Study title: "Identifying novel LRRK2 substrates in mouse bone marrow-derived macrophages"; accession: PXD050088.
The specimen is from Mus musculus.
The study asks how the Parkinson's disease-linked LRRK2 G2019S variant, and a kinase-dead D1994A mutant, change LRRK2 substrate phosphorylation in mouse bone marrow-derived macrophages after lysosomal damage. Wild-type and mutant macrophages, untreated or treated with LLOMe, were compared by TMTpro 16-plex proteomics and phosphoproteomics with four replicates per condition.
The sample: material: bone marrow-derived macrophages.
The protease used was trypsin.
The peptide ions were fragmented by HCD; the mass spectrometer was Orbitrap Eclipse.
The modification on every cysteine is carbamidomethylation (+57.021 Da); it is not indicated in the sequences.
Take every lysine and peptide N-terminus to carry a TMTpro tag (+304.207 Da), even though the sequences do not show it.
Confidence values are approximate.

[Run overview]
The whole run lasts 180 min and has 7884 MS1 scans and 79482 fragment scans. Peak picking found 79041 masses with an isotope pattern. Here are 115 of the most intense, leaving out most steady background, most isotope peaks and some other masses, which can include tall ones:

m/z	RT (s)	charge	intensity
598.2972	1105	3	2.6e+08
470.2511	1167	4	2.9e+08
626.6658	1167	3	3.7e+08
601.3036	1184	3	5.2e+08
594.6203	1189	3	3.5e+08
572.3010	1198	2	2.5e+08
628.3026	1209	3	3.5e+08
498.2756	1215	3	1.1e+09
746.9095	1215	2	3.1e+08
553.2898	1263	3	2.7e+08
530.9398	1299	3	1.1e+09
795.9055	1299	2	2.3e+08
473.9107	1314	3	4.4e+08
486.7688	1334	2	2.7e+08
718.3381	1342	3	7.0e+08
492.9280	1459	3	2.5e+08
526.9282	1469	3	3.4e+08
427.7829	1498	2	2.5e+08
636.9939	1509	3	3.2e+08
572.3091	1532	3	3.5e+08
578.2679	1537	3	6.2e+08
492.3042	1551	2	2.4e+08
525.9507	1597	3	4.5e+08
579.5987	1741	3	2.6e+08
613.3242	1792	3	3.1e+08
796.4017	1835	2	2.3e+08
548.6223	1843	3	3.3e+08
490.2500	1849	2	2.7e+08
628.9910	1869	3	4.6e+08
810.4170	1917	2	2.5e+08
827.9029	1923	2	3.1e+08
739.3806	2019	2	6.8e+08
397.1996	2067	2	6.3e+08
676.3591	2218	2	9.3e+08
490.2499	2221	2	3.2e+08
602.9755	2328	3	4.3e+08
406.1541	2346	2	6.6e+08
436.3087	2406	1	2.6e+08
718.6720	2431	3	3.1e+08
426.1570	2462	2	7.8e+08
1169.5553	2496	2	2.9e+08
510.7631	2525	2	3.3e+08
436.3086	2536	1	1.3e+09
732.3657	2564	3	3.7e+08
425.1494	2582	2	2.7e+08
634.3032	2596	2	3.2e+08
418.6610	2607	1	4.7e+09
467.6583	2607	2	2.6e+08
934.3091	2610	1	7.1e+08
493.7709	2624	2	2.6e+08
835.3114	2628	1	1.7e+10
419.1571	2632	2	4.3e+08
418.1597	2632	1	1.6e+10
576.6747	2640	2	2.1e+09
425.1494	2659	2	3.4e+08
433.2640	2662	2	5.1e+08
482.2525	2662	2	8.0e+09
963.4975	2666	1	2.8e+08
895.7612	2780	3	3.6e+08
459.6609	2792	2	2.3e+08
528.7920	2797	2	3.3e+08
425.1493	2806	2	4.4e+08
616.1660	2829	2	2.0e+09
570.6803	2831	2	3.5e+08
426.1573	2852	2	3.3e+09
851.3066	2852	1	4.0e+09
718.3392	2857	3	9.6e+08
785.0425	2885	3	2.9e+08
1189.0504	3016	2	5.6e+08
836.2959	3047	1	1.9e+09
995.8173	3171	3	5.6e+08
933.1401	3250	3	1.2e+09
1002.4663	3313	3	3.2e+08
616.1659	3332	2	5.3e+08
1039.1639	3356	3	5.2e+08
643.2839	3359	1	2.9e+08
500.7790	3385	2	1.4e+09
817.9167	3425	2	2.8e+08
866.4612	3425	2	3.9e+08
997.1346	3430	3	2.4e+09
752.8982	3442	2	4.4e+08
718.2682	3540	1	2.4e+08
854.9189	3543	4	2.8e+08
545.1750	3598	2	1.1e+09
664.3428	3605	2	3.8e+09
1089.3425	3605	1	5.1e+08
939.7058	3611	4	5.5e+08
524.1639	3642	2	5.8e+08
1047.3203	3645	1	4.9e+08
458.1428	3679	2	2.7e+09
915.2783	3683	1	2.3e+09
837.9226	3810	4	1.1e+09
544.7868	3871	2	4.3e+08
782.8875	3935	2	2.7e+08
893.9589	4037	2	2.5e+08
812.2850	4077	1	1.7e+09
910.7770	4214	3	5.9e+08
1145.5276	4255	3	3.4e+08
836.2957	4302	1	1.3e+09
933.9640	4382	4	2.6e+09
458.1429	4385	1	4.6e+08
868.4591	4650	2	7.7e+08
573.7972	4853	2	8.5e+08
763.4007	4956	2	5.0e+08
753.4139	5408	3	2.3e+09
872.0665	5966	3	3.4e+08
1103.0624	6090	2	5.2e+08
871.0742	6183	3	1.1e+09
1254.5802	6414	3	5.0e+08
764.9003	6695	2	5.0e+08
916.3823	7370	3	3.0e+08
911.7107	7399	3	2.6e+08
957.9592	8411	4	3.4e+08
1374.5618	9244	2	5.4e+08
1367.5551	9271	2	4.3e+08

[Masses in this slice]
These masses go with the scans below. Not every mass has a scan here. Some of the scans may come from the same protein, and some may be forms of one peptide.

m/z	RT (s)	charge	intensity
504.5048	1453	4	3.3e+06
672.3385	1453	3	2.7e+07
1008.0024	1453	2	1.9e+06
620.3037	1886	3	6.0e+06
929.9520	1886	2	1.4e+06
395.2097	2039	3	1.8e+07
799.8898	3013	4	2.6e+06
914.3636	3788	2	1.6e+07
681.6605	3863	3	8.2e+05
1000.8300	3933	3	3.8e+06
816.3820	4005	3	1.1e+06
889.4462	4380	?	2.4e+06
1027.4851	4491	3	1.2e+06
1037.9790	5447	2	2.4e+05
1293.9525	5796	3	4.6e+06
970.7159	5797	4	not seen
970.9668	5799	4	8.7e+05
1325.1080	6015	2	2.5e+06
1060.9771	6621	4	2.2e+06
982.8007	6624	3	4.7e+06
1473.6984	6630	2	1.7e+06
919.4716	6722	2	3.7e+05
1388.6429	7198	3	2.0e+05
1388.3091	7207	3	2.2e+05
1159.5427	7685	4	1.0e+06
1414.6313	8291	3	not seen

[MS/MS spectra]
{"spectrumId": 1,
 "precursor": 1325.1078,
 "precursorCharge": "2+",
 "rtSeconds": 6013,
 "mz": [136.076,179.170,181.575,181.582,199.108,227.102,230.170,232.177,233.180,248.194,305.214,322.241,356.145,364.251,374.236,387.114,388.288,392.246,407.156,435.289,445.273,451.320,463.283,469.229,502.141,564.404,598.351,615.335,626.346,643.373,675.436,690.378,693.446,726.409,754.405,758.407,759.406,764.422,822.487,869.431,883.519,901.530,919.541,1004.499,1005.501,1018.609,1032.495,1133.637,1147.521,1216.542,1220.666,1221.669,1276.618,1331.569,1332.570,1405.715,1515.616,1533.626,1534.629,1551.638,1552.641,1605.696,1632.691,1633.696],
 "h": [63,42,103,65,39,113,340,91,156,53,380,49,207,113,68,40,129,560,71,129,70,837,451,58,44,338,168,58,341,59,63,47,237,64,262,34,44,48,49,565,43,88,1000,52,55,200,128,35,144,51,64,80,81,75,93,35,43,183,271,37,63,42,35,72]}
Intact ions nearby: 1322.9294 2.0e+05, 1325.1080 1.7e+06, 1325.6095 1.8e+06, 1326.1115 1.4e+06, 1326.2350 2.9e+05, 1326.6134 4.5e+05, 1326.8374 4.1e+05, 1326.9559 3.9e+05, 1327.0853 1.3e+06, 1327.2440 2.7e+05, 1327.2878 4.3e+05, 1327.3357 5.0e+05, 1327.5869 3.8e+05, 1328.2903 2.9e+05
Peak assignments:
y1 451.320
y2 564.404
y3 693.446
y4 822.487
y5 919.541
y6 1018.609
y7 1133.637
y8 1220.666
b1 392.246
b2 463.283
b3 626.346
b4 754.405
b5 869.431
b6 1032.495
b7 1147.521
y3-18 675.436
y5-18 901.530
b2-18 445.273
b8-98 1216.542
b9-98 1331.569
b11-98 1533.626
b12-98 1632.691
a1 364.251
a2 435.289
a3 598.351
a4 726.409
a6 1004.499
internal-PE-28 199.108
internal-PE 227.102
internal-PEE 356.145
internal-YQD 407.156
internal-PEEL 469.229
immonium Y 136.076
cleaved tag 305.214
a6 iso1 1005.501
y8 iso1 1221.669
b9-98 iso1 1332.570
b11-98 iso1 1534.629
Sequence: SAYQDYDS[+79.9663]DSDVPEELK 0.98
Protein: Syndetin (Vps50, Q8CI71)

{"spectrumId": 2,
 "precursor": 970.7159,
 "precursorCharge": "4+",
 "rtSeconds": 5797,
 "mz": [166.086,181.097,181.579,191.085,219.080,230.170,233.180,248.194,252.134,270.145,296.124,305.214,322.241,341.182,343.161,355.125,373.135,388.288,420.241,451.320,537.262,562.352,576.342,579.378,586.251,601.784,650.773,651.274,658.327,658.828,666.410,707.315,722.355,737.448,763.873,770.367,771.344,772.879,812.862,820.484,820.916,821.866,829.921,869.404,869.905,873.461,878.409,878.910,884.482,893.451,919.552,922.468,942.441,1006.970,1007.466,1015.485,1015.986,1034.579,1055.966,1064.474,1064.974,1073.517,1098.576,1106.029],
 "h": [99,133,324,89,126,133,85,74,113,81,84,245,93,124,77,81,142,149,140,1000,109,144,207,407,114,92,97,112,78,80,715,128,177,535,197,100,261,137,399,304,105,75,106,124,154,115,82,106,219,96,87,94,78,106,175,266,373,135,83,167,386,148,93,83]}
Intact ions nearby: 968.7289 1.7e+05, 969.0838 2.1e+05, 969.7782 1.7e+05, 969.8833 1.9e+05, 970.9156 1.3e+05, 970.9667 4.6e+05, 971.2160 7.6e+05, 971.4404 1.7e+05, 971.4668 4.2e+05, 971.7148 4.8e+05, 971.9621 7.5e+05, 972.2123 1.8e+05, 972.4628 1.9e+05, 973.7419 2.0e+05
Peak assignments:
y1 451.320
y2 579.378
y3 666.410
y4 737.448
y5 884.482
y7 1098.576
b1 420.241
b2 576.342
b7^2 586.251
b8^2 650.773
b9^2 707.315
b10^2 771.344
b11^2 821.866
b12^2 878.409
b13^2 942.441
b15^2 1064.474
y2-17 562.352
y5-64 820.484
y6-64 919.552
y7-64 1034.579
b7-98 1073.517
b7-98^2 537.262
b8-98^2 601.784
b9-98^2 658.327
b10-98^2 722.355
b11-98^2 772.879
b11-18^2 812.862
b12-18^2 869.404
b13-98^2 893.451
b15-98^2 1015.485
b15-17^2 1055.966
internal-M[+15.9949]A-28 191.085
internal-M[+15.9949]A 219.080
internal-PTA-18 252.134
internal-PTA 270.145
internal-PTAA 341.182
internal-GGLD 343.161
internal-QED-18 355.125
internal-QED 373.135
cleaved tag 305.214
b8^2 iso1 651.274
b9-98^2 iso1 658.828
b12-18^2 iso1 869.905
b12^2 iso1 878.910
b15-98^2 iso1 1015.986
b15^2 iso1 1064.974
Sequence: DRPS[+79.9663]ESDELQTIQEDPTAASGGLDVM[+15.9949]ASQK 0.50; or DRPSES[+79.9663]DELQTIQEDPTAASGGLDVM[+15.9949]ASQK 0.45
Protein: Myelin basic protein (Mbp, P04370)

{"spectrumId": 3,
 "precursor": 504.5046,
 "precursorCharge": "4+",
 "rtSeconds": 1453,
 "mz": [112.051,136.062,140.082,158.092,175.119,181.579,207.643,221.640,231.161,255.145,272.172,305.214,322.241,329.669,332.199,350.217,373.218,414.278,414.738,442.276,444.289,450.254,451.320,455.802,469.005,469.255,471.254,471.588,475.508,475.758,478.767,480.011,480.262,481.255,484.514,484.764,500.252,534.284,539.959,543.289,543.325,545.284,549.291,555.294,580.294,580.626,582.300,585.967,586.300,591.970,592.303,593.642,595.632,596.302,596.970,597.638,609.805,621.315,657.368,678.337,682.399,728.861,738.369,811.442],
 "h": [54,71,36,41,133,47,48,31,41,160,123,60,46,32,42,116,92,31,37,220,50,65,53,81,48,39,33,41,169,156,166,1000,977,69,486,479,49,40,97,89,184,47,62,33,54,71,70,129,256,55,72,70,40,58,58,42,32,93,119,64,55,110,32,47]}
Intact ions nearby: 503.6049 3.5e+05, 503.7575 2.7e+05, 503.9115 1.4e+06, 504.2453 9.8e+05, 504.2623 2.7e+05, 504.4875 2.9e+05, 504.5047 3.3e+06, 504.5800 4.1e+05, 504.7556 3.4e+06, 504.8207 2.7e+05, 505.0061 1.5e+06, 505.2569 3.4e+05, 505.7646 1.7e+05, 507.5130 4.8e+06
Peak assignments:
y1 175.119
y2 272.172
y4 442.276
y4^2 221.640
y5 543.325
y6^2 350.217
y7^2 414.738
y8^2 478.767
y9^2 543.289
b1^2 231.161
y1-17 158.092
y2-17 255.145
y6-17 682.399
y7-17 811.442
y9-18^2 534.284
y11-98^2 621.315
y12-98^2 678.337
y13-98^2 728.861
b4-98^2 373.218
b6-98^2 481.255
b7-98^2 545.284
b8-98^2 609.805
precursor-98^4 480.011
precursor-17^4 500.252
cleaved tag 305.214
precursor-98^4 iso1 480.262
Sequence: RTNS[+79.9663]SEQERTGLPR 0.75; or RTNSS[+79.9663]EQERTGLPR 0.20; or RT[+79.9663]NSSEQERTGLPR 0.05
Protein: WD repeat-containing protein 37 (Wdr37, Q8CBE3)

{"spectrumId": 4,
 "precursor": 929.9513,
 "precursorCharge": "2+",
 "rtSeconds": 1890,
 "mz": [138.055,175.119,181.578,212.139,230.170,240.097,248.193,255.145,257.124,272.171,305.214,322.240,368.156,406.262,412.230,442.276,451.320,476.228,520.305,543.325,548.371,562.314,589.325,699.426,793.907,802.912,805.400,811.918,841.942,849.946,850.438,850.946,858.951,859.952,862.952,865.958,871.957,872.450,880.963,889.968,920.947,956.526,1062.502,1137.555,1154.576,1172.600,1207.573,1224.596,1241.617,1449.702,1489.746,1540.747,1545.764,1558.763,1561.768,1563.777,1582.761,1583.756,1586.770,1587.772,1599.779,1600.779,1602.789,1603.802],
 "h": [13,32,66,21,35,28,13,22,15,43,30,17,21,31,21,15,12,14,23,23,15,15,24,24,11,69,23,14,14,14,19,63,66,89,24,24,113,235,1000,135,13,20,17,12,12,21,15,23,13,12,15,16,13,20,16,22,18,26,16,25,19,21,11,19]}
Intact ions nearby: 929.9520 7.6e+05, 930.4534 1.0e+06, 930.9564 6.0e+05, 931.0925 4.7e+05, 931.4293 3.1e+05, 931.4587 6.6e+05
Peak assignments:
y1 175.119
y2 272.171
y4 442.276
y5 543.325
y6 699.426
y8 956.526
y10 1172.600
b1 406.262
b2 520.305
y2-17 255.145
y11-98 1241.617
b3-98 589.325
b5-98 805.400
b7-98 1062.502
b11-98 1489.746
b12-98^2 793.907
precursor-98^2 880.963
precursor-18^2 920.947
cleaved tag 305.214
Sequence: TNS[+79.9663]SEQERTGLPR 0.90; or TNSS[+79.9663]EQERTGLPR 0.10
Protein: WD repeat-containing protein 37 (Wdr37, Q8CBE3)

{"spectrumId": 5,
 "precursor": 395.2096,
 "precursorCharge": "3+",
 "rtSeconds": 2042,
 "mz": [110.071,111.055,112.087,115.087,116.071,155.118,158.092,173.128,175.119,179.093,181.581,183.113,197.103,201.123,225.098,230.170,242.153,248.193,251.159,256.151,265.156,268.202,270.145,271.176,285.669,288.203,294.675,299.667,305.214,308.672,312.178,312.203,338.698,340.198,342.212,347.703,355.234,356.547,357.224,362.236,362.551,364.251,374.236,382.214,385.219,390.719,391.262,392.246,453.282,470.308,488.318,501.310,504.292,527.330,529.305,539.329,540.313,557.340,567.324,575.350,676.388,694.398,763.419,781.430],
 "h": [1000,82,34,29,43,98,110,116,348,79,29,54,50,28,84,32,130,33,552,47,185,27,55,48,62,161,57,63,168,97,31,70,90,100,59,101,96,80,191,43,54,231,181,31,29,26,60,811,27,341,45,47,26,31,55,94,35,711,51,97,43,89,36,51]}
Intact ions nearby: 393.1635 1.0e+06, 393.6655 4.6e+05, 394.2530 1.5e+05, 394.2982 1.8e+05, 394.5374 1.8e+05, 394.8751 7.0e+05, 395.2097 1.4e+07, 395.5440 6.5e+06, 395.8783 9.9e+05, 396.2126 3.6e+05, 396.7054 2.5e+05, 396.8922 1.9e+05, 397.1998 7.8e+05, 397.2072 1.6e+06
Peak assignments:
y1 175.119
y2 288.203
b1 392.246
b2 529.305
b2^2 265.156
b3^2 308.672
y1-17 158.092
y2-17 271.176
y3-98 357.224
y4-98 470.308
y5-98 557.340
y6-98 694.398
y6-98^2 347.703
b2-18^2 256.151
b3-18^2 299.667
a1 364.251
a2 501.310
precursor-98^3 362.551
internal-SL-28 173.128
internal-SL-18 183.113
internal-HS-28 197.103
internal-SL 201.123
internal-HS 225.098
immonium H 110.071
immonium R-17 112.087
cleaved tag 305.214
Sequence: SHSLS[+79.9663]IR 0.80; or SHS[+79.9663]LSIR 0.20
Protein: WD repeat-containing protein 37 (Wdr37, Q8CBE3)

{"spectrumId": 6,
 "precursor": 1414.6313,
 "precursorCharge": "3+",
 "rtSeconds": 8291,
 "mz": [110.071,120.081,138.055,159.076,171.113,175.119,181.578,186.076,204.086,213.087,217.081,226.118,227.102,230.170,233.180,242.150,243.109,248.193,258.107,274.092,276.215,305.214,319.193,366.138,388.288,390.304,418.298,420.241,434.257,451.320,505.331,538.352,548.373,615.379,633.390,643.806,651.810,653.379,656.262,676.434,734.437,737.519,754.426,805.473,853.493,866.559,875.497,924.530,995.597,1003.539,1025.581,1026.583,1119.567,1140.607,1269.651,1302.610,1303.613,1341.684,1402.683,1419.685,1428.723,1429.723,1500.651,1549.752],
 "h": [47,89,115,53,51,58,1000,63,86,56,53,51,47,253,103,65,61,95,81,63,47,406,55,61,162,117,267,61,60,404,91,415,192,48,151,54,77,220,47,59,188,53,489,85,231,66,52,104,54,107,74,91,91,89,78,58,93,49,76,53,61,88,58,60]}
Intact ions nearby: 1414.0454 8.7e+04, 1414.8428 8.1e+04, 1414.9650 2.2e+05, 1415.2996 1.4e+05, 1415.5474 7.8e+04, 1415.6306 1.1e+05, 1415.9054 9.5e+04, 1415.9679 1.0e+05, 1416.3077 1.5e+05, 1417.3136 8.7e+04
Peak assignments:
y1 451.320
y2 538.352
y3 653.379
y4 754.426
y5 853.493
y6 924.530
y7 1025.581
y8 1140.607
y9 1269.651
b1 418.298
b2 505.331
b3 633.390
b4 734.437
b5 805.473
b3-18 615.379
b7-98 1003.539
b11-98 1419.685
b11-17 1500.651
a1 390.304
internal-GT 159.076
internal-AV 171.113
internal-DT 217.081
internal-IQ 242.150
internal-QN 243.109
internal-GEA 258.107
immonium F 120.081
cleaved tag 305.214
y7 iso1 1026.583
Sequence: LSQTAS[+79.9663]EDSDVFGEADAIQNNGTS[+79.9663]AEDTAVTDSK 0.25; or LSQTAS[+79.9663]EDSDVFGEADAIQNNGT[+79.9663]SAEDTAVTDSK 0.15; or LSQTAS[+79.9663]EDS[+79.9663]DVFGEADAIQNNGTSAEDTAVTDSK 0.15; or LSQTASEDS[+79.9663]DVFGEADAIQNNGTS[+79.9663]AEDTAVTDSK 0.15
Protein: Myelin basic protein (Mbp, P04370), if the peptide is right

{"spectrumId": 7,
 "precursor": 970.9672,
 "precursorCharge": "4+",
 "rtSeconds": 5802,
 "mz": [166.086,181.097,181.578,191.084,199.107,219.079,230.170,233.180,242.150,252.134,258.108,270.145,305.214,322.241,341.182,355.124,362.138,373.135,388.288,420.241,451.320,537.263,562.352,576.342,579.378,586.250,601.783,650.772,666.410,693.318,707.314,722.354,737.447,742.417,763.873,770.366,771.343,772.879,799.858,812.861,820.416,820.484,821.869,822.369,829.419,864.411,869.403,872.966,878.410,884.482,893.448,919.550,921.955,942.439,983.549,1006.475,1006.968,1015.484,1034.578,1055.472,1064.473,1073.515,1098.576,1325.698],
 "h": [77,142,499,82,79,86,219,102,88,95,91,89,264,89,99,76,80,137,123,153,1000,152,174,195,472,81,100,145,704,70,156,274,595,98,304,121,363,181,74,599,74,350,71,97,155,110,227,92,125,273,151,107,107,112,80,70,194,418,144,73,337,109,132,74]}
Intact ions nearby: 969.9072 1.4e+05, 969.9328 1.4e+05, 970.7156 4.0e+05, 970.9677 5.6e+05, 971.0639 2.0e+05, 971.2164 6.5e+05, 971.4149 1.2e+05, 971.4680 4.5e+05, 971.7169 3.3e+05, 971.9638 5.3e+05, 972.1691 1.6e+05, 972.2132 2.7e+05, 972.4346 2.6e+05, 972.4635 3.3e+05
Peak assignments:
y1 451.320
y2 579.378
y3 666.410
y4 737.447
y5 884.482
y6 983.549
y7 1098.576
y10 1325.698
b1 420.241
b2 576.342
b7^2 586.250
b8^2 650.772
b9^2 707.314
b10^2 771.343
b11^2 821.869
b12^2 878.410
b13^2 942.439
b14^2 1006.968
b15^2 1064.473
y2-17 562.352
y5-64 820.484
y6-64 919.550
y7-64 1034.578
b4-98 742.417
b7-98 1073.515
b7-98^2 537.263
b8-98^2 601.783
b10-98^2 722.354
b11-98^2 772.879
b11-18^2 812.861
b12-98^2 829.419
b12-18^2 869.403
b13-98^2 893.448
b15-98^2 1015.484
b15-18^2 1055.472
internal-PT-18 181.097
internal-M[+15.9949]A-28 191.084
internal-PT 199.107
internal-M[+15.9949]A 219.079
internal-LQ 242.150
internal-PTA-18 252.134
internal-QE 258.108
internal-PTA 270.145
internal-PTAA 341.182
internal-QED-18 355.124
internal-DVM[+15.9949] 362.138
internal-QED 373.135
cleaved tag 305.214
b11^2 iso1 822.369
Sequence: DRPS[+79.9663]ESDELQTIQEDPTAASGGLDVM[+15.9949]ASQK with an M+1 precursor 0.55; or DRPSES[+79.9663]DELQTIQEDPTAASGGLDVM[+15.9949]ASQK with an M+1 precursor 0.40
Protein: Myelin basic protein (Mbp, P04370)

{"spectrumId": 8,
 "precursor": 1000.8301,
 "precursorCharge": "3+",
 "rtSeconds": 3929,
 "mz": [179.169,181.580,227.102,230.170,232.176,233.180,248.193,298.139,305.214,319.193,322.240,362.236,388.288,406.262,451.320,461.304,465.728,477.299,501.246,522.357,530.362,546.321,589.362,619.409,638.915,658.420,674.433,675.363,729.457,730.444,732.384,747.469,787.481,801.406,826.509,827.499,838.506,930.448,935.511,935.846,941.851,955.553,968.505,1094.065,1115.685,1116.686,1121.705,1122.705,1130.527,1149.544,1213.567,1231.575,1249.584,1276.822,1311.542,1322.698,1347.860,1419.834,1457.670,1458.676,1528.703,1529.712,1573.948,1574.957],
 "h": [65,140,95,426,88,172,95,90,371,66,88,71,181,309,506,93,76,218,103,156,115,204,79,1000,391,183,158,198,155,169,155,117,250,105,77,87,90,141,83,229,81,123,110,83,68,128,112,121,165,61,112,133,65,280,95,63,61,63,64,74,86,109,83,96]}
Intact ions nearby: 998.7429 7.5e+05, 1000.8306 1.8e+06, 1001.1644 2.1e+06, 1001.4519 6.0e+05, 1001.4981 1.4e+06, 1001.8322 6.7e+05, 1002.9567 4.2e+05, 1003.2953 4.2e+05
Peak assignments:
y1 451.320
y2 522.357
y3 619.409
y4 747.469
y6 1276.822
y6^2 638.915
y7 1347.860
y7^2 674.433
y9 1573.948
y9^2 787.481
b1 406.262
b2 477.299
y4-18 729.457
y4-17 730.444
b3-98 546.321
b4-98 675.363
b5-98 732.384
internal-PE 227.102
internal-PEA 298.139
internal-PK 530.362
internal-PKQ 658.420
internal-PKQPA 826.509
internal-PEAPK 827.499
internal-PEAPKQ 955.553
cleaved tag 305.214
y9 iso1 1574.957
Sequence: TAS[+79.9663]EGSEAET[+79.9663]PEAPKQPAK 0.60; or TAS[+79.9663]EGS[+79.9663]EAETPEAPKQPAK 0.35
Protein: La-related protein 7 (Larp7, Q05CL8)

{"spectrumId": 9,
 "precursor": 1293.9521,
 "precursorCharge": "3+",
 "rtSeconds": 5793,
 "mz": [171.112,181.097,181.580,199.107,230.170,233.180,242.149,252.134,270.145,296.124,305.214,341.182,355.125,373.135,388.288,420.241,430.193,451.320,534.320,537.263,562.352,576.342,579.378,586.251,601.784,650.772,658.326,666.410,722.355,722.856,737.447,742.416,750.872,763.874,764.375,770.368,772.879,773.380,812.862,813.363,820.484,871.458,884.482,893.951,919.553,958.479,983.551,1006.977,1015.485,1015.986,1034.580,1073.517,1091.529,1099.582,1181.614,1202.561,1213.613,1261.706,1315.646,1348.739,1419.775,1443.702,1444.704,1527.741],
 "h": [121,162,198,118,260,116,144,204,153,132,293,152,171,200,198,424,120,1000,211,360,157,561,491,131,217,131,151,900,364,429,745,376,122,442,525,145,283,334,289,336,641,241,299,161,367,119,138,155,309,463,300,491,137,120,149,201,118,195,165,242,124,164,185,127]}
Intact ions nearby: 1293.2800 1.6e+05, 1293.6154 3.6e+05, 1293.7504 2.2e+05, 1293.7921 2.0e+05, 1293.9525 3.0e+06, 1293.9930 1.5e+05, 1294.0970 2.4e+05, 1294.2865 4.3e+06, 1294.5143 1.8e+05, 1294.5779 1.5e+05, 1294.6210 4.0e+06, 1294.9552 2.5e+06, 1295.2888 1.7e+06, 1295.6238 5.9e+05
Peak assignments:
y1 451.320
y2 579.378
y3 666.410
y4 737.447
y5 884.482
y6 983.551
b1 420.241
b2 576.342
b7^2 586.251
b8^2 650.772
y2-17 562.352
y5-64 820.484
y6-64 919.553
y7-64 1034.580
y10-64 1261.706
y11-64 1348.739
y12-64 1419.775
b4-98 742.416
b5-98 871.458
b7-98 1073.517
b7-98^2 537.263
b8-98 1202.561
b8-98^2 601.784
b9-98 1315.646
b9-98^2 658.326
b10-98 1443.702
b10-98^2 722.355
b11-98^2 772.879
b11-18^2 812.862
b15-98^2 1015.485
internal-GL 171.112
internal-PT-18 181.097
internal-PT 199.107
internal-LQ 242.149
internal-PTA-18 252.134
internal-PTA 270.145
internal-PTAA 341.182
internal-QED-18 355.125
internal-QED 373.135
cleaved tag 305.214
b10-98^2 iso1 722.856
b11-98^2 iso1 773.380
b11-18^2 iso1 813.363
b15-98^2 iso1 1015.986
b10-98 iso1 1444.704
Sequence: DRPS[+79.9663]ESDELQTIQEDPTAASGGLDVM[+15.9949]ASQK 0.60; or DRPSES[+79.9663]DELQTIQEDPTAASGGLDVM[+15.9949]ASQK 0.40
Protein: Myelin basic protein (Mbp, P04370)

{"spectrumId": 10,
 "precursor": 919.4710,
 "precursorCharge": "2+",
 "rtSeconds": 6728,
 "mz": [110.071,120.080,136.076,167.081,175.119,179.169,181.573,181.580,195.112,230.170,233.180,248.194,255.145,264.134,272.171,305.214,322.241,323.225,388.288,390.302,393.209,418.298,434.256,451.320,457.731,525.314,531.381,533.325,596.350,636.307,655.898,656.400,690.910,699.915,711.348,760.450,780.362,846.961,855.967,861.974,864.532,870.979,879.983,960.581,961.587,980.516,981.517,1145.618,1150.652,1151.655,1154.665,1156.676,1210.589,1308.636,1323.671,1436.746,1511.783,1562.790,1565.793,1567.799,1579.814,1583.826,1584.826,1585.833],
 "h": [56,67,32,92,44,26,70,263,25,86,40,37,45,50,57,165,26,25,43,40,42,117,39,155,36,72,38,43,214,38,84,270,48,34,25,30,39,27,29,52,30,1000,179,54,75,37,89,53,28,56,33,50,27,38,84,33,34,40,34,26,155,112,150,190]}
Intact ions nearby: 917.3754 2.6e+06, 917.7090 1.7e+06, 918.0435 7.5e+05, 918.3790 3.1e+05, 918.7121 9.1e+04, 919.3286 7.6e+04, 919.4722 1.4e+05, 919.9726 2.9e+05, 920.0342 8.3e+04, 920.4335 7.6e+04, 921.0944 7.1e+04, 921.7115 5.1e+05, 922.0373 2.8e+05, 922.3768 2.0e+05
Peak assignments:
y1 175.119
y2 272.171
y5 525.314
y6 596.350
b1 418.298
b2 531.381
b4 760.450
y2-17 255.145
y10-98 980.516
a1 390.302
cleaved tag 305.214
Sequence: ILNDLSS[+79.9663]DAPGVPR 0.60; or ILNDLS[+79.9663]SDAPGVPR 0.30
Protein: Cyclic AMP-responsive element-binding protein 1 (Creb1, Q01147)

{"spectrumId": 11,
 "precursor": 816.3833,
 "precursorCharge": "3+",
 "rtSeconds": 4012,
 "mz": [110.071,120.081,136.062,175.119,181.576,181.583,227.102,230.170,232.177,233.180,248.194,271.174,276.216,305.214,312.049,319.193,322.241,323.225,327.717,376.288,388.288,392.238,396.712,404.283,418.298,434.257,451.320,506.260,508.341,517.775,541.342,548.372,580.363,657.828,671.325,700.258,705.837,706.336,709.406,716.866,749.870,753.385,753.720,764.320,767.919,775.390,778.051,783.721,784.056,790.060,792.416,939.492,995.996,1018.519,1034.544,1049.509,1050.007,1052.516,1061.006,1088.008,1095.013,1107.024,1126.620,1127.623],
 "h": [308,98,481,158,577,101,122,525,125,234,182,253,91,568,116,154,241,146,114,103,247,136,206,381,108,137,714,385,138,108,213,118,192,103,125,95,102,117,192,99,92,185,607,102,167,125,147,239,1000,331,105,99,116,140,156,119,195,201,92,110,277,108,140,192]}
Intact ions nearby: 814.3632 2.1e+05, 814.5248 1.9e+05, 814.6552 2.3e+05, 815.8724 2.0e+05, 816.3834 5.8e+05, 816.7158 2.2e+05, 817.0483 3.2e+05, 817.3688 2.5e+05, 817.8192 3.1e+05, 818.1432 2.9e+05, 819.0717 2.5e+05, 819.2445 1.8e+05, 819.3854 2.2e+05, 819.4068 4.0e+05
Peak assignments:
y1 451.320
y2 580.363
y3 709.406
y5 939.492
b1 434.257
b4 792.416
b4^2 396.712
b6 1034.544
b6^2 517.775
b8^2 671.325
b4-17 775.390
b9-98^2 705.837
precursor-98^3 783.721
immonium F 120.081
cleaved tag 305.214
b9-98^2 iso1 706.336
Sequence: ESRDLEFCS[+79.9663]TEEEK 0.98
Protein: La-related protein 7 (Larp7, Q05CL8)

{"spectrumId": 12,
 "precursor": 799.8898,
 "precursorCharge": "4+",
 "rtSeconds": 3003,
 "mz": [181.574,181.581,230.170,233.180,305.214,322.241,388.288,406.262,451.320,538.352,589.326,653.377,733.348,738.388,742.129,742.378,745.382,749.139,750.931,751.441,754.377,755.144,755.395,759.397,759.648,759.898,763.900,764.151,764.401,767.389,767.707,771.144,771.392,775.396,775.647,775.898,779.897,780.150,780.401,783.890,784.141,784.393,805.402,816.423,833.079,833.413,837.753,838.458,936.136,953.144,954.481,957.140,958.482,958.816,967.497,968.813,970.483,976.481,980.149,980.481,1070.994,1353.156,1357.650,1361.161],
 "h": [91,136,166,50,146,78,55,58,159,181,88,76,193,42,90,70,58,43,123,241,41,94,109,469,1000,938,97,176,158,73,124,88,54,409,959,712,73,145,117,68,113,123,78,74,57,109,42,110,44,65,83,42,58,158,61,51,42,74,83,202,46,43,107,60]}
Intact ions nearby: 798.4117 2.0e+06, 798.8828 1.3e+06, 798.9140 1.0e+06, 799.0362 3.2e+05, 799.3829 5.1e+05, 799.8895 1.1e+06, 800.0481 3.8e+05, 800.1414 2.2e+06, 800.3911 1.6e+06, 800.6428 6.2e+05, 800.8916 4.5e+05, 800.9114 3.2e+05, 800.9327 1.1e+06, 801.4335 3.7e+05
Peak assignments:
y1 451.320
y2 538.352
y3 653.377
y5 838.458
y6 967.497
b1 406.262
b3-98 589.326
b11-98^2 745.382
precursor-98^4 775.396
precursor-64^4 783.890
cleaved tag 305.214
precursor-98^4 iso1 775.647
precursor-98^4 iso2 775.898
precursor-64^4 iso1 784.141
precursor-64^4 iso2 784.393
Sequence: TNS[+79.9663]SEQERTGLPREM[+15.9949]LEGQDSK 0.65; or TNSS[+79.9663]EQERTGLPREM[+15.9949]LEGQDSK 0.20
Protein: WD repeat-containing protein 37 (Wdr37, Q8CBE3)

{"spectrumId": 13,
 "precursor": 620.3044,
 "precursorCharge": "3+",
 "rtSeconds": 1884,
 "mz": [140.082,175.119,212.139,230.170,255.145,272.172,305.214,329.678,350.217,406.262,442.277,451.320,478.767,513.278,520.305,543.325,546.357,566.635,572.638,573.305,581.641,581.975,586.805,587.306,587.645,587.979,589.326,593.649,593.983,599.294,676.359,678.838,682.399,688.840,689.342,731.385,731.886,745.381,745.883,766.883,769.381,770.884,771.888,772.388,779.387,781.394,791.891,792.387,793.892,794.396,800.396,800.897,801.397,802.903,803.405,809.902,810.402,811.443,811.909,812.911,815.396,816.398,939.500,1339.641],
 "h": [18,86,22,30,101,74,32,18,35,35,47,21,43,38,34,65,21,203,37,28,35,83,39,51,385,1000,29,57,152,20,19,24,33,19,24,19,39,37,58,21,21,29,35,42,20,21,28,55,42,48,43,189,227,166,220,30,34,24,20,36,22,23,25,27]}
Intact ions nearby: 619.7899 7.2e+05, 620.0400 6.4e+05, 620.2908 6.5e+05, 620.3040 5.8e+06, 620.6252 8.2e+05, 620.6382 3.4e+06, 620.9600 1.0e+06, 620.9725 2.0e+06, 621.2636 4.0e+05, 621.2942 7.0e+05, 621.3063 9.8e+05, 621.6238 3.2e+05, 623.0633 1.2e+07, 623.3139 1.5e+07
The same neutral mass as scan 4, at another charge and at about the same time. Recurring here: scan 4's b1, b2, y1, y2, y4 and y5.
Peak assignments:
y1 175.119
y2 272.172
y4 442.277
y5 543.325
y6^2 350.217
y8^2 478.767
y10^2 586.805
b1 406.262
b2 520.305
y2-17 255.145
y6-17 682.399
y7-17 811.443
y8-17 939.500
b3-98 589.326
b4-98 676.359
b10-98^2 688.840
b11-98^2 745.381
precursor-98^3 587.645
cleaved tag 305.214
y10^2 iso1 587.306
b10-98^2 iso1 689.342
b11-98^2 iso1 745.883
Sequence: TNS[+79.9663]SEQERTGLPR 0.95
Protein: WD repeat-containing protein 37 (Wdr37, Q8CBE3)

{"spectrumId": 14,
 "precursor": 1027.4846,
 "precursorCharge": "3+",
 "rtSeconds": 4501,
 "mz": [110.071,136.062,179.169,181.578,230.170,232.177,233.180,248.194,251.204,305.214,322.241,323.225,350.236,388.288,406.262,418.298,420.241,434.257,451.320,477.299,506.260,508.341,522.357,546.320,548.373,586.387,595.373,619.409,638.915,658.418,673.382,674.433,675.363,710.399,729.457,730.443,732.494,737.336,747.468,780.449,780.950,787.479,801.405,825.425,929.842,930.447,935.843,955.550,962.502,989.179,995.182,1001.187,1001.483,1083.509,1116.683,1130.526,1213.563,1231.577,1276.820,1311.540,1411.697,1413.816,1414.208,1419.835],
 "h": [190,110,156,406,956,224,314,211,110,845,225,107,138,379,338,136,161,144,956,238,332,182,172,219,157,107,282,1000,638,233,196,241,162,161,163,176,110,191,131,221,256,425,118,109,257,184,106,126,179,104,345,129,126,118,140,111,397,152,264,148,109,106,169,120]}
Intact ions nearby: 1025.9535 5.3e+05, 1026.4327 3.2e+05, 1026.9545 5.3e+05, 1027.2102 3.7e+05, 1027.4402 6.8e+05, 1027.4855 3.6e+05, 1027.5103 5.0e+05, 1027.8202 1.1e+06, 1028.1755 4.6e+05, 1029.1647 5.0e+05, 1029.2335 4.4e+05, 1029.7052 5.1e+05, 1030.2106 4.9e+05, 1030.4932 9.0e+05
Peak assignments:
y1 451.320
y2 522.357
y3 619.409
y4 747.468
y6 1276.820
y6^2 638.915
y7^2 674.433
y9^2 787.479
b1 406.262
b2 477.299
y4-18 729.457
y4-17 730.443
b3-98 546.320
b4-98 675.363
internal-PKQ 658.418
internal-PEAPKQ 955.550
cleaved tag 305.214
Sequence: TAS[+79.9663]EGS[+79.9663]EAET[+79.9663]PEAPKQPAK 0.95
Protein: La-related protein 7 (Larp7, Q05CL8)

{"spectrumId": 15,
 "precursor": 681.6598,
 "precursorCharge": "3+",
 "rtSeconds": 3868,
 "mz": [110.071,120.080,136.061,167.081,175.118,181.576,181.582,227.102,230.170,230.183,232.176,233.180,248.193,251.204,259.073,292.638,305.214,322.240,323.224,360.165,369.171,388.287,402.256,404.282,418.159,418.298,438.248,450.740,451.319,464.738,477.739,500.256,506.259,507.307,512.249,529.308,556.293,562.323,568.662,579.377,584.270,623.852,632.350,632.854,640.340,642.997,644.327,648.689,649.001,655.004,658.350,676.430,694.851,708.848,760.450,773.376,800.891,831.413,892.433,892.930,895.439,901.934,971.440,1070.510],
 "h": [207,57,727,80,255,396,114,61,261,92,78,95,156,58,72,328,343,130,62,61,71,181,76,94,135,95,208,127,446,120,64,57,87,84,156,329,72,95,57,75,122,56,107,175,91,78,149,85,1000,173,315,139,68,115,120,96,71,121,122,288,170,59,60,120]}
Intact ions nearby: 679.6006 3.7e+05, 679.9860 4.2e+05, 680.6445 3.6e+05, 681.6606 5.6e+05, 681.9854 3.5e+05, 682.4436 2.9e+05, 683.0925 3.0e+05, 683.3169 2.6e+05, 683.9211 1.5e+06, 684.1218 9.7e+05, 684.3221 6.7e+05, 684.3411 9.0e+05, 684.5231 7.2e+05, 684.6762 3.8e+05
Peak assignments:
y1 175.118
y5 529.308
y6 658.350
y7 773.376
b1 418.298
b5^2 438.248
y6-18 640.340
y9-98 971.440
y10-98 1070.510
b9-98^2 644.327
b10-98^2 708.848
b12-98^2 800.891
precursor-98^3 649.001
cleaved tag 305.214
Sequence: LERGDVS[+79.9663]EDEPSLGR 0.99
Protein: mRNA cap guanine-N(7) methyltransferase (Rnmt, Q9D0L8)

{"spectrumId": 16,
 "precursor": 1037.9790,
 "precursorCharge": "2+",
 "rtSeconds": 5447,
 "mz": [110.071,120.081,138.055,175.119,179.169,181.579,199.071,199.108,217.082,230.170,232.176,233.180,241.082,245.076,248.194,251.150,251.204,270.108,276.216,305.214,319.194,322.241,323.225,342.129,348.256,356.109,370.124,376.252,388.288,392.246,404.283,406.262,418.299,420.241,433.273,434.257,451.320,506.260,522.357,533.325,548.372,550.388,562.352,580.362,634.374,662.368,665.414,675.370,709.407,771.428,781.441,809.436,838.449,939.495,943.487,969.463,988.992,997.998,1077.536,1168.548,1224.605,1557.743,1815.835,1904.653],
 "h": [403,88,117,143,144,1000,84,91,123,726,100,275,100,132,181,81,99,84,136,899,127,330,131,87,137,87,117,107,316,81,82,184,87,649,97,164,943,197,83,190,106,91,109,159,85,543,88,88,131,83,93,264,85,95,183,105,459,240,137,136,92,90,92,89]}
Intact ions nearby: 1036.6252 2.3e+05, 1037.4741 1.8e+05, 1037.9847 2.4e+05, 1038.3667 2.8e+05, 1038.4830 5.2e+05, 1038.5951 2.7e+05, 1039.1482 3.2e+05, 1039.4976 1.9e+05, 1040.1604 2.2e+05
Compared with scan 11, this peptide measures about 372.18 Da lighter. Shared peaks include that scan's y1, y2, y3 and y5. Shifted by that mass: that scan's b4 to 420.241 (b1 here), b6 to 662.368 (b3 here).
Peak assignments:
y1 451.320
y2 580.362
y3 709.407
y4 838.449
y5 939.495
b1 420.241
b2 533.325
b3 662.368
b4 809.436
b5 969.463
y2-18 562.352
y7-98 1168.548
y10-98 1557.743
a1 392.246
a3 634.374
a4 781.441
precursor-98^2 988.992
immonium F 120.081
cleaved tag 305.214
Sequence: DLEFCS[+79.9663]TEEEK 0.95
Protein: La-related protein 7 (Larp7, Q05CL8)

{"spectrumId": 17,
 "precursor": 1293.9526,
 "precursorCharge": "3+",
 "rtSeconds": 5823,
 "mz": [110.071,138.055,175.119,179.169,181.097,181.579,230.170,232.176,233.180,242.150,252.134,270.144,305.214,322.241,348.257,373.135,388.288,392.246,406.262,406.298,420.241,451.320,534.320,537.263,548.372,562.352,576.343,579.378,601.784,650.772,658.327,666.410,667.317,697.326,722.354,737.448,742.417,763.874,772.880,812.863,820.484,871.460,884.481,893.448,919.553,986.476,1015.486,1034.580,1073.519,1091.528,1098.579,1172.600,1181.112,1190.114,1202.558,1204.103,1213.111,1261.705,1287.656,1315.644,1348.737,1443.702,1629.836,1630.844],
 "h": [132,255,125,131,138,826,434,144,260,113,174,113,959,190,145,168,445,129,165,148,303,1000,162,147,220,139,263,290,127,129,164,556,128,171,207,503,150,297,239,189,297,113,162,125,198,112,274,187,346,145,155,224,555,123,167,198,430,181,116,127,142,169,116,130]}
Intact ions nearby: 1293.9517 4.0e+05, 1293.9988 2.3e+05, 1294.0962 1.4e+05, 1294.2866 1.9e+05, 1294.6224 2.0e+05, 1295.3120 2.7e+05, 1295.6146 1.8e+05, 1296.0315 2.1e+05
Peak assignments:
y1 451.320
y2 579.378
y3 666.410
y4 737.448
y5 884.481
y7 1098.579
b1 420.241
b2 576.343
b8^2 650.772
y2-17 562.352
y5-64 820.484
y6-64 919.553
y7-64 1034.580
y10-64 1261.705
y11-64 1348.737
b4-98 742.417
b5-98 871.460
b7-98 1073.519
b7-98^2 537.263
b8-98 1202.558
b8-98^2 601.784
b9-98 1315.644
b9-98^2 658.327
b10-98 1443.702
b10-98^2 722.354
b11-98^2 772.880
b11-18^2 812.863
b13-98^2 893.448
b15-98^2 1015.486
a1 392.246
internal-LQ 242.150
internal-PTA-18 252.134
internal-PTA 270.144
internal-QED 373.135
cleaved tag 305.214
Sequence: DRPS[+79.9663]ESDELQTIQEDPTAASGGLDVM[+15.9949]ASQK 0.60; or DRPSES[+79.9663]DELQTIQEDPTAASGGLDVM[+15.9949]ASQK 0.40
Protein: Myelin basic protein (Mbp, P04370)

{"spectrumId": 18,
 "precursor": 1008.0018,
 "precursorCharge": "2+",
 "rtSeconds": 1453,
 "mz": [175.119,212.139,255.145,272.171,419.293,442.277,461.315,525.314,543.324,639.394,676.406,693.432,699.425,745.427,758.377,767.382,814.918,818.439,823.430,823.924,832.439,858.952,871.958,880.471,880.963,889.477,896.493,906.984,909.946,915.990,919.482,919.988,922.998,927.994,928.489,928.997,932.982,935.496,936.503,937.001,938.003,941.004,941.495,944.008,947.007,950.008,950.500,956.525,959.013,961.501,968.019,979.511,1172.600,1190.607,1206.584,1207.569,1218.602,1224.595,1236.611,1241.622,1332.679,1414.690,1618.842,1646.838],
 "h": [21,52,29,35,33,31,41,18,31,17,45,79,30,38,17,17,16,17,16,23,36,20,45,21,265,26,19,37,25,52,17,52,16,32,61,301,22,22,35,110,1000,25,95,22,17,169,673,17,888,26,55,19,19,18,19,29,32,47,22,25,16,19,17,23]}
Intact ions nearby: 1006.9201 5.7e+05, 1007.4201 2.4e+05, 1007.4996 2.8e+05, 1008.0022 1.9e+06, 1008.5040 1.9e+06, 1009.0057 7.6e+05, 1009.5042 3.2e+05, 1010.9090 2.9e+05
Relative to scan 13, the neutral mass is about 156.10 Da heavier. The peaks in common include that scan's y1, y2, y4 and y5. Shifted by that mass: scan 13's b2 to 676.406 (b3 here).
Peak assignments:
y1 175.119
y2 272.171
y4 442.277
y5 543.324
y6 699.425
y8 956.525
y10 1172.600
b1 461.315
b3 676.406
y2-17 255.145
y5-18 525.314
y11-98 1241.622
b4-98 745.427
b6-98 961.501
b8-98 1218.602
b12-98^2 823.430
b13-98^2 871.958
precursor-98^2 959.013
Sequence: RTNS[+79.9663]SEQERTGLPR 0.90; or RTNSS[+79.9663]EQERTGLPR 0.05
Protein: WD repeat-containing protein 37 (Wdr37, Q8CBE3)

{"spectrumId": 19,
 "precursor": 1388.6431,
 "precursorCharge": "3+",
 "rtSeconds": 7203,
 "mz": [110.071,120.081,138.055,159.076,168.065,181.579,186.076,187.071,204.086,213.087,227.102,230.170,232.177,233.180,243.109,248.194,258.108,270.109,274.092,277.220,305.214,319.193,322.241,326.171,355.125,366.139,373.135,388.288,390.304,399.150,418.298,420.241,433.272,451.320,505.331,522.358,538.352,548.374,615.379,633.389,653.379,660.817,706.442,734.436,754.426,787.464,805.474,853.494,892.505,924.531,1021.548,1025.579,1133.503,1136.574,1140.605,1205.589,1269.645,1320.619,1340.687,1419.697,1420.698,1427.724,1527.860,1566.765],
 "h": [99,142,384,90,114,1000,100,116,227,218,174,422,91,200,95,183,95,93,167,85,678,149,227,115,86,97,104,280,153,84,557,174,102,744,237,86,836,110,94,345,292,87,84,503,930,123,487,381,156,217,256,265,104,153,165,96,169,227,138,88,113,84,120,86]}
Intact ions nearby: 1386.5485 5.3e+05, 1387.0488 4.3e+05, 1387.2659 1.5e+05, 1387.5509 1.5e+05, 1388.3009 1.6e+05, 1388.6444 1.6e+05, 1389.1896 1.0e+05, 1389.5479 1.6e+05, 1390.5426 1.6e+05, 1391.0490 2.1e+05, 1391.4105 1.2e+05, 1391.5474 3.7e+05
Peak assignments:
y1 451.320
y2 538.352
y3 653.379
y4 754.426
y5 853.494
y6 924.531
y7 1025.579
y8 1140.605
y9 1269.645
y10 1340.687
y11 1427.724
b1 418.298
b2 505.331
b3 633.389
b4 734.436
b5 805.474
b6 892.505
b7 1021.548
b8 1136.574
b3-18 615.379
b5-18 787.464
b9-98 1205.589
b10-98 1320.619
b11-98 1419.697
b12-98 1566.765
a1 390.304
a4 706.442
internal-AS 159.076
internal-GE 187.071
internal-QN 243.109
internal-GEA 258.108
internal-GEAD 373.135
immonium F 120.081
cleaved tag 305.214
b11-98 iso1 1420.698
Sequence: LSQTASEDS[+79.9663]DVFGEADAIQNNGTSAEDTAVTDSK with an M+2 precursor 0.90; or LSQTASEDS[+79.9663]DVFGEADAIQNN[+0.9840]GTSAEDTAVTDSK with an M+1 precursor 0.05
Protein: Myelin basic protein (Mbp, P04370)

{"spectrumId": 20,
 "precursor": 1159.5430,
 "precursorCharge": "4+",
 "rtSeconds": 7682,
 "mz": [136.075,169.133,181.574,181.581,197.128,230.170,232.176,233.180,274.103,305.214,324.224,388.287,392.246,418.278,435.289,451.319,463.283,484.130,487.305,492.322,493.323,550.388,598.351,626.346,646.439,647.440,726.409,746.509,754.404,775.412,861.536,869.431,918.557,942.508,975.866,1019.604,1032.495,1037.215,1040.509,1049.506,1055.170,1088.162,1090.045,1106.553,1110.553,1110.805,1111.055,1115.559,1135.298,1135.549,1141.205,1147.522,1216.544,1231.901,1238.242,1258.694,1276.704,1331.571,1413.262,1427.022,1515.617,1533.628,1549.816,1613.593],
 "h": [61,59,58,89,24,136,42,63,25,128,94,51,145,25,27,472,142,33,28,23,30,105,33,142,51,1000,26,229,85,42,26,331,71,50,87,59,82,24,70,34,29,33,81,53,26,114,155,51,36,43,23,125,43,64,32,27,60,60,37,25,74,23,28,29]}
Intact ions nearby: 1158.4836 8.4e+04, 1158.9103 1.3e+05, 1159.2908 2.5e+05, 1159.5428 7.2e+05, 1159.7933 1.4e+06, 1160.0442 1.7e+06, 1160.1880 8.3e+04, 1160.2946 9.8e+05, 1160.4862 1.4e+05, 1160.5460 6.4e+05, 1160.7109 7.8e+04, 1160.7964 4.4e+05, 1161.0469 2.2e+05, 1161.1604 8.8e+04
Against scan 1, the neutral mass is about 1985.94 Da heavier. Recurring here: that scan's b1, b2, b3, b4, b5, b6, b7 and y1.
Peak assignments:
y1 451.319
y2 550.388
y3 647.440
y3^2 324.224
y4 746.509
y5 861.536
y6 918.557
y7 1019.604
y9 1276.704
y19^2 1413.262
y19^3 942.508
b1 392.246
b2 463.283
b3 626.346
b4 754.404
b5 869.431
b6 1032.495
b7 1147.522
y9-18 1258.694
b8-98 1216.544
b9-98 1331.571
b11-98 1613.593
a2 435.289
a3 598.351
a4 726.409
internal-VP-28 169.133
internal-VP 197.128
internal-TGD 274.103
immonium Y 136.075
cleaved tag 305.214
Sequence: SAYQDYDS[+79.9663]DS[+79.9663]DVPEELKRDYVDEQTGDVPVK 0.70; or SAYQDYDS[+79.9663]DSDVPEELKRDY[+79.9663]VDEQTGDVPVK 0.25
Protein: Syndetin (Vps50, Q8CI71)

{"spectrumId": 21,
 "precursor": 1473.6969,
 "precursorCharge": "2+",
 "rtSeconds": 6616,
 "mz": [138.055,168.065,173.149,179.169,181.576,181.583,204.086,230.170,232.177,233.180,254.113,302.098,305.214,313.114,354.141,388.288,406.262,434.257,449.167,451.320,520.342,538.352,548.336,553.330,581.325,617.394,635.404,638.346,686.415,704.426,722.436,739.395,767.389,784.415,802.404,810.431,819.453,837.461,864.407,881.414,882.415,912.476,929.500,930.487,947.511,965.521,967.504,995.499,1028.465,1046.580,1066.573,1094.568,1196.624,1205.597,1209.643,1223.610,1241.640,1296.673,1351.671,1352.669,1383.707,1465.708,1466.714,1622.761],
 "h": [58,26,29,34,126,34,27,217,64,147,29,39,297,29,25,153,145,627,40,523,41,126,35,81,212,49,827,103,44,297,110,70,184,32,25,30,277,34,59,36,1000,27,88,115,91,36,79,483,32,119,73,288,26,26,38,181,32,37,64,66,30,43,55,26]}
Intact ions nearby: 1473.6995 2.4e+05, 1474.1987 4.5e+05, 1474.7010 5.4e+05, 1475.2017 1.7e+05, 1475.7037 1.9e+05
Peak assignments:
y1 451.320
y2 538.352
y3 635.404
y4 802.404
b1 434.257
b2 581.325
b3 638.346
b4 767.389
b5 882.415
b6 995.499
b7 1094.568
b8 1223.610
b9 1351.671
b10 1465.708
y2-18 520.342
y3-18 617.394
y4-98 704.426
y5-98 819.453
y6-98 947.511
y6-17 1028.465
y7-98 1046.580
y8-98 1209.643
y9-98 1296.673
y10-98 1383.707
b5-18 864.407
b8-18 1205.597
b12-17 1622.761
a1 406.262
a2 553.330
a4 739.395
a6 967.504
a7 1066.573
internal-GED 302.098
internal-FGED 449.167
cleaved tag 305.214
b9 iso1 1352.669
b10 iso1 1466.714
Sequence: EFGEDLVEQNSSYVQDS[+79.9663]PSK 0.99
Protein: mRNA cap guanine-N(7) methyltransferase (Rnmt, Q9D0L8)

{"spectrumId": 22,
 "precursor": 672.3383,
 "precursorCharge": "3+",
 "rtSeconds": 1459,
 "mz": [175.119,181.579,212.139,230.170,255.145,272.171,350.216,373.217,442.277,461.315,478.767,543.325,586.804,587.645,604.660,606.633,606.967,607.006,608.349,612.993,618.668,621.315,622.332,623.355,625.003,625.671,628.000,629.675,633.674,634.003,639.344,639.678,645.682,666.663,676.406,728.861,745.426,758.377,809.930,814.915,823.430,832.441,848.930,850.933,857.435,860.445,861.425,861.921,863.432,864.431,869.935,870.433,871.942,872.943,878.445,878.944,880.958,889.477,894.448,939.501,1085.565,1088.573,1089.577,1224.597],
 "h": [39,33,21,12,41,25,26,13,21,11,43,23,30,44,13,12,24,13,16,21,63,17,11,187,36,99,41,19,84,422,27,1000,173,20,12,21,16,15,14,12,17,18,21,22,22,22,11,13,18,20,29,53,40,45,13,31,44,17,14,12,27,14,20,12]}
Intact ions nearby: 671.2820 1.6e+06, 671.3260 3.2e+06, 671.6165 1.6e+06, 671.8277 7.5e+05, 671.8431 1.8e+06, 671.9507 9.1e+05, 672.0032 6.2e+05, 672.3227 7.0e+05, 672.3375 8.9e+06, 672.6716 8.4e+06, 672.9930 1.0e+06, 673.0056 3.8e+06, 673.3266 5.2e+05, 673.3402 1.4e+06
The same neutral mass as scan 18, in a different charge state and at about the same time. Recurring here: that scan's b1, b3, y1, y2, y4 and y5.
Peak assignments:
y1 175.119
y2 272.171
y4 442.277
y5 543.325
y6^2 350.216
y8^2 478.767
y9 1085.565
y10^2 586.804
b1 461.315
b3 676.406
y2-17 255.145
y8-17 939.501
y11-98^2 621.315
y13-98^2 728.861
b4-98 745.426
b4-98^2 373.217
b12-98^2 823.430
precursor-98^3 639.678
precursor-17^3 666.663
Sequence: RTNS[+79.9663]SEQERTGLPR 0.98
Protein: WD repeat-containing protein 37 (Wdr37, Q8CBE3)

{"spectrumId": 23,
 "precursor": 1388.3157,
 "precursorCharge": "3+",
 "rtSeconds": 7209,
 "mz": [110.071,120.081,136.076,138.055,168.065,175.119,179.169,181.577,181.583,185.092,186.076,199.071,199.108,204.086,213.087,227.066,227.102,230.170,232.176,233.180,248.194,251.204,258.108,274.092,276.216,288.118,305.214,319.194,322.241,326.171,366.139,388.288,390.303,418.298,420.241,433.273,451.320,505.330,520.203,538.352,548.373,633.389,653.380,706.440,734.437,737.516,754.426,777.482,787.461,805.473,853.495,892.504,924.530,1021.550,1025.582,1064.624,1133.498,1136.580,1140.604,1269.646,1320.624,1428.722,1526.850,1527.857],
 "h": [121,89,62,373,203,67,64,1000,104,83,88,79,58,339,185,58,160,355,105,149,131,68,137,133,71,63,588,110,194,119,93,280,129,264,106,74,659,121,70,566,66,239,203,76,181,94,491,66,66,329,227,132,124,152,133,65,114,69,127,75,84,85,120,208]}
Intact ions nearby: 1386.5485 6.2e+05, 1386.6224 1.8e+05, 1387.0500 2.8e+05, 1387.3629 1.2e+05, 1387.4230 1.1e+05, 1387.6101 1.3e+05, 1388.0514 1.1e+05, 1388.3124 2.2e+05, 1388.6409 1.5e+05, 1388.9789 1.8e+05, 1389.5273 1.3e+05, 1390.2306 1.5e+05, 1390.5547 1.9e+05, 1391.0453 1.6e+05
Peak assignments:
y1 451.320
y2 538.352
y3 653.380
y4 754.426
y5 853.495
y6 924.530
y7 1025.582
y8 1140.604
y9 1269.646
b1 418.298
b2 505.330
b3 633.389
b4 734.437
b5 805.473
b6 892.504
b7 1021.550
b8 1136.580
b5-18 787.461
b10-98 1320.624
a1 390.303
a4 706.440
a5 777.482
internal-GEA 258.108
internal-ASE 288.118
immonium F 120.081
cleaved tag 305.214
Sequence: LSQTASEDS[+79.9663]DVFGEADAIQNNGTSAEDTAVTDSK with an M+1 precursor 0.60; or LSQTASEDS[+79.9663]DVFGEADAIQNN[+0.9840]GTSAEDTAVTDSK 0.10; or LSQTASEDSDVFGEADAIQNNGTS[+79.9663]AEDTAVTDSK with an M+1 precursor 0.10; or LSQTASEDSDVFGEADAIQNNGT[+79.9663]SAEDTAVTDSK with an M+1 precursor 0.05
Protein: Myelin basic protein (Mbp, P04370)

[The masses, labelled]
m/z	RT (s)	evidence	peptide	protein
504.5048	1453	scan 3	RTNS[+79.9663]SEQERTGLPR (site uncertain)	Wdr37
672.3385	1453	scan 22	RTNS[+79.9663]SEQERTGLPR	Wdr37
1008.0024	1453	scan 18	RTNS[+79.9663]SEQERTGLPR (site uncertain)	Wdr37
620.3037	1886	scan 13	TNS[+79.9663]SEQERTGLPR	Wdr37
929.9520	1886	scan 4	TNS[+79.9663]SEQERTGLPR (site uncertain)	Wdr37
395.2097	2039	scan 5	SHSLS[+79.9663]IR (site uncertain)	Wdr37
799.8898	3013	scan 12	TNS[+79.9663]SEQERTGLPREM[+15.9949]LEGQDSK (site uncertain)	Wdr37
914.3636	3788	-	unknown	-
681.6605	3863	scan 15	LERGDVS[+79.9663]EDEPSLGR	Rnmt
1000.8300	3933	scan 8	TAS[+79.9663]EGSEAET[+79.9663]PEAPKQPAK (site uncertain)	Larp7
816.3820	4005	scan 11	ESRDLEFCS[+79.9663]TEEEK	Larp7
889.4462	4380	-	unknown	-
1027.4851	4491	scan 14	TAS[+79.9663]EGS[+79.9663]EAET[+79.9663]PEAPKQPAK	Larp7
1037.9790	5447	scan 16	DLEFCS[+79.9663]TEEEK	Larp7
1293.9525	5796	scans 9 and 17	DRPS[+79.9663]ESDELQTIQEDPTAASGGLDVM[+15.9949]ASQK (site uncertain)	Mbp
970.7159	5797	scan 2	DRPS[+79.9663]ESDELQTIQEDPTAASGGLDVM[+15.9949]ASQK (site uncertain)	Mbp
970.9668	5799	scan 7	DRPS[+79.9663]ESDELQTIQEDPTAASGGLDVM[+15.9949]ASQK with an M+1 precursor (site uncertain)	Mbp
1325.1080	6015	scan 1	SAYQDYDS[+79.9663]DSDVPEELK	Vps50
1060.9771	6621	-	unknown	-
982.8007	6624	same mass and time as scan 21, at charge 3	EFGEDLVEQNSSYVQDS[+79.9663]PSK	Rnmt
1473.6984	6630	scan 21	EFGEDLVEQNSSYVQDS[+79.9663]PSK	Rnmt
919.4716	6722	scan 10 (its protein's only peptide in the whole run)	ILNDLSS[+79.9663]DAPGVPR (site uncertain)	Creb1 (rests on one peptide)
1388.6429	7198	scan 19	LSQTASEDS[+79.9663]DVFGEADAIQNNGTSAEDTAVTDSK with an M+2 precursor	Mbp
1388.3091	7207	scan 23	LSQTASEDS[+79.9663]DVFGEADAIQNNGTSAEDTAVTDSK with an M+1 precursor (modification uncertain)	Mbp
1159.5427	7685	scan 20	SAYQDYDS[+79.9663]DS[+79.9663]DVPEELKRDYVDEQTGDVPVK (site uncertain)	Vps50
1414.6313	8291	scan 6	LSQTAS[+79.9663]EDSDVFGEADAIQNNGTS[+79.9663]AEDTAVTDSK (only a guess)	Mbp, if the peptide is right

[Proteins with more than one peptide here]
- Scans 1 and 20: 2 peptides of Syndetin (Vps50, Q8CI71). These scans cover residues 552-582 of its 964 residues.
- Scans 2, 7, 9, 17, 19 and 23: 2 peptides of Myelin basic protein (Mbp, P04370). These scans cover residues 35-68 and 109-138 of its 250 residues. Scan 6 may belong here too.
- Scans 3, 4, 5, 12, 13, 18 and 22: 4 peptides of WD repeat-containing protein 37 (Wdr37, Q8CBE3). These scans cover residues 20-49 of its 496 residues.
- Scans 8, 11, 14 and 16: 3 peptides of La-related protein 7 (Larp7, Q05CL8). These scans cover residues 251-269 and 326-339 of its 570 residues.
- Scans 15 and 21: 2 peptides of mRNA cap guanine-N(7) methyltransferase (Rnmt, Q9D0L8). These scans cover residues 48-67 and 94-108 of its 465 residues.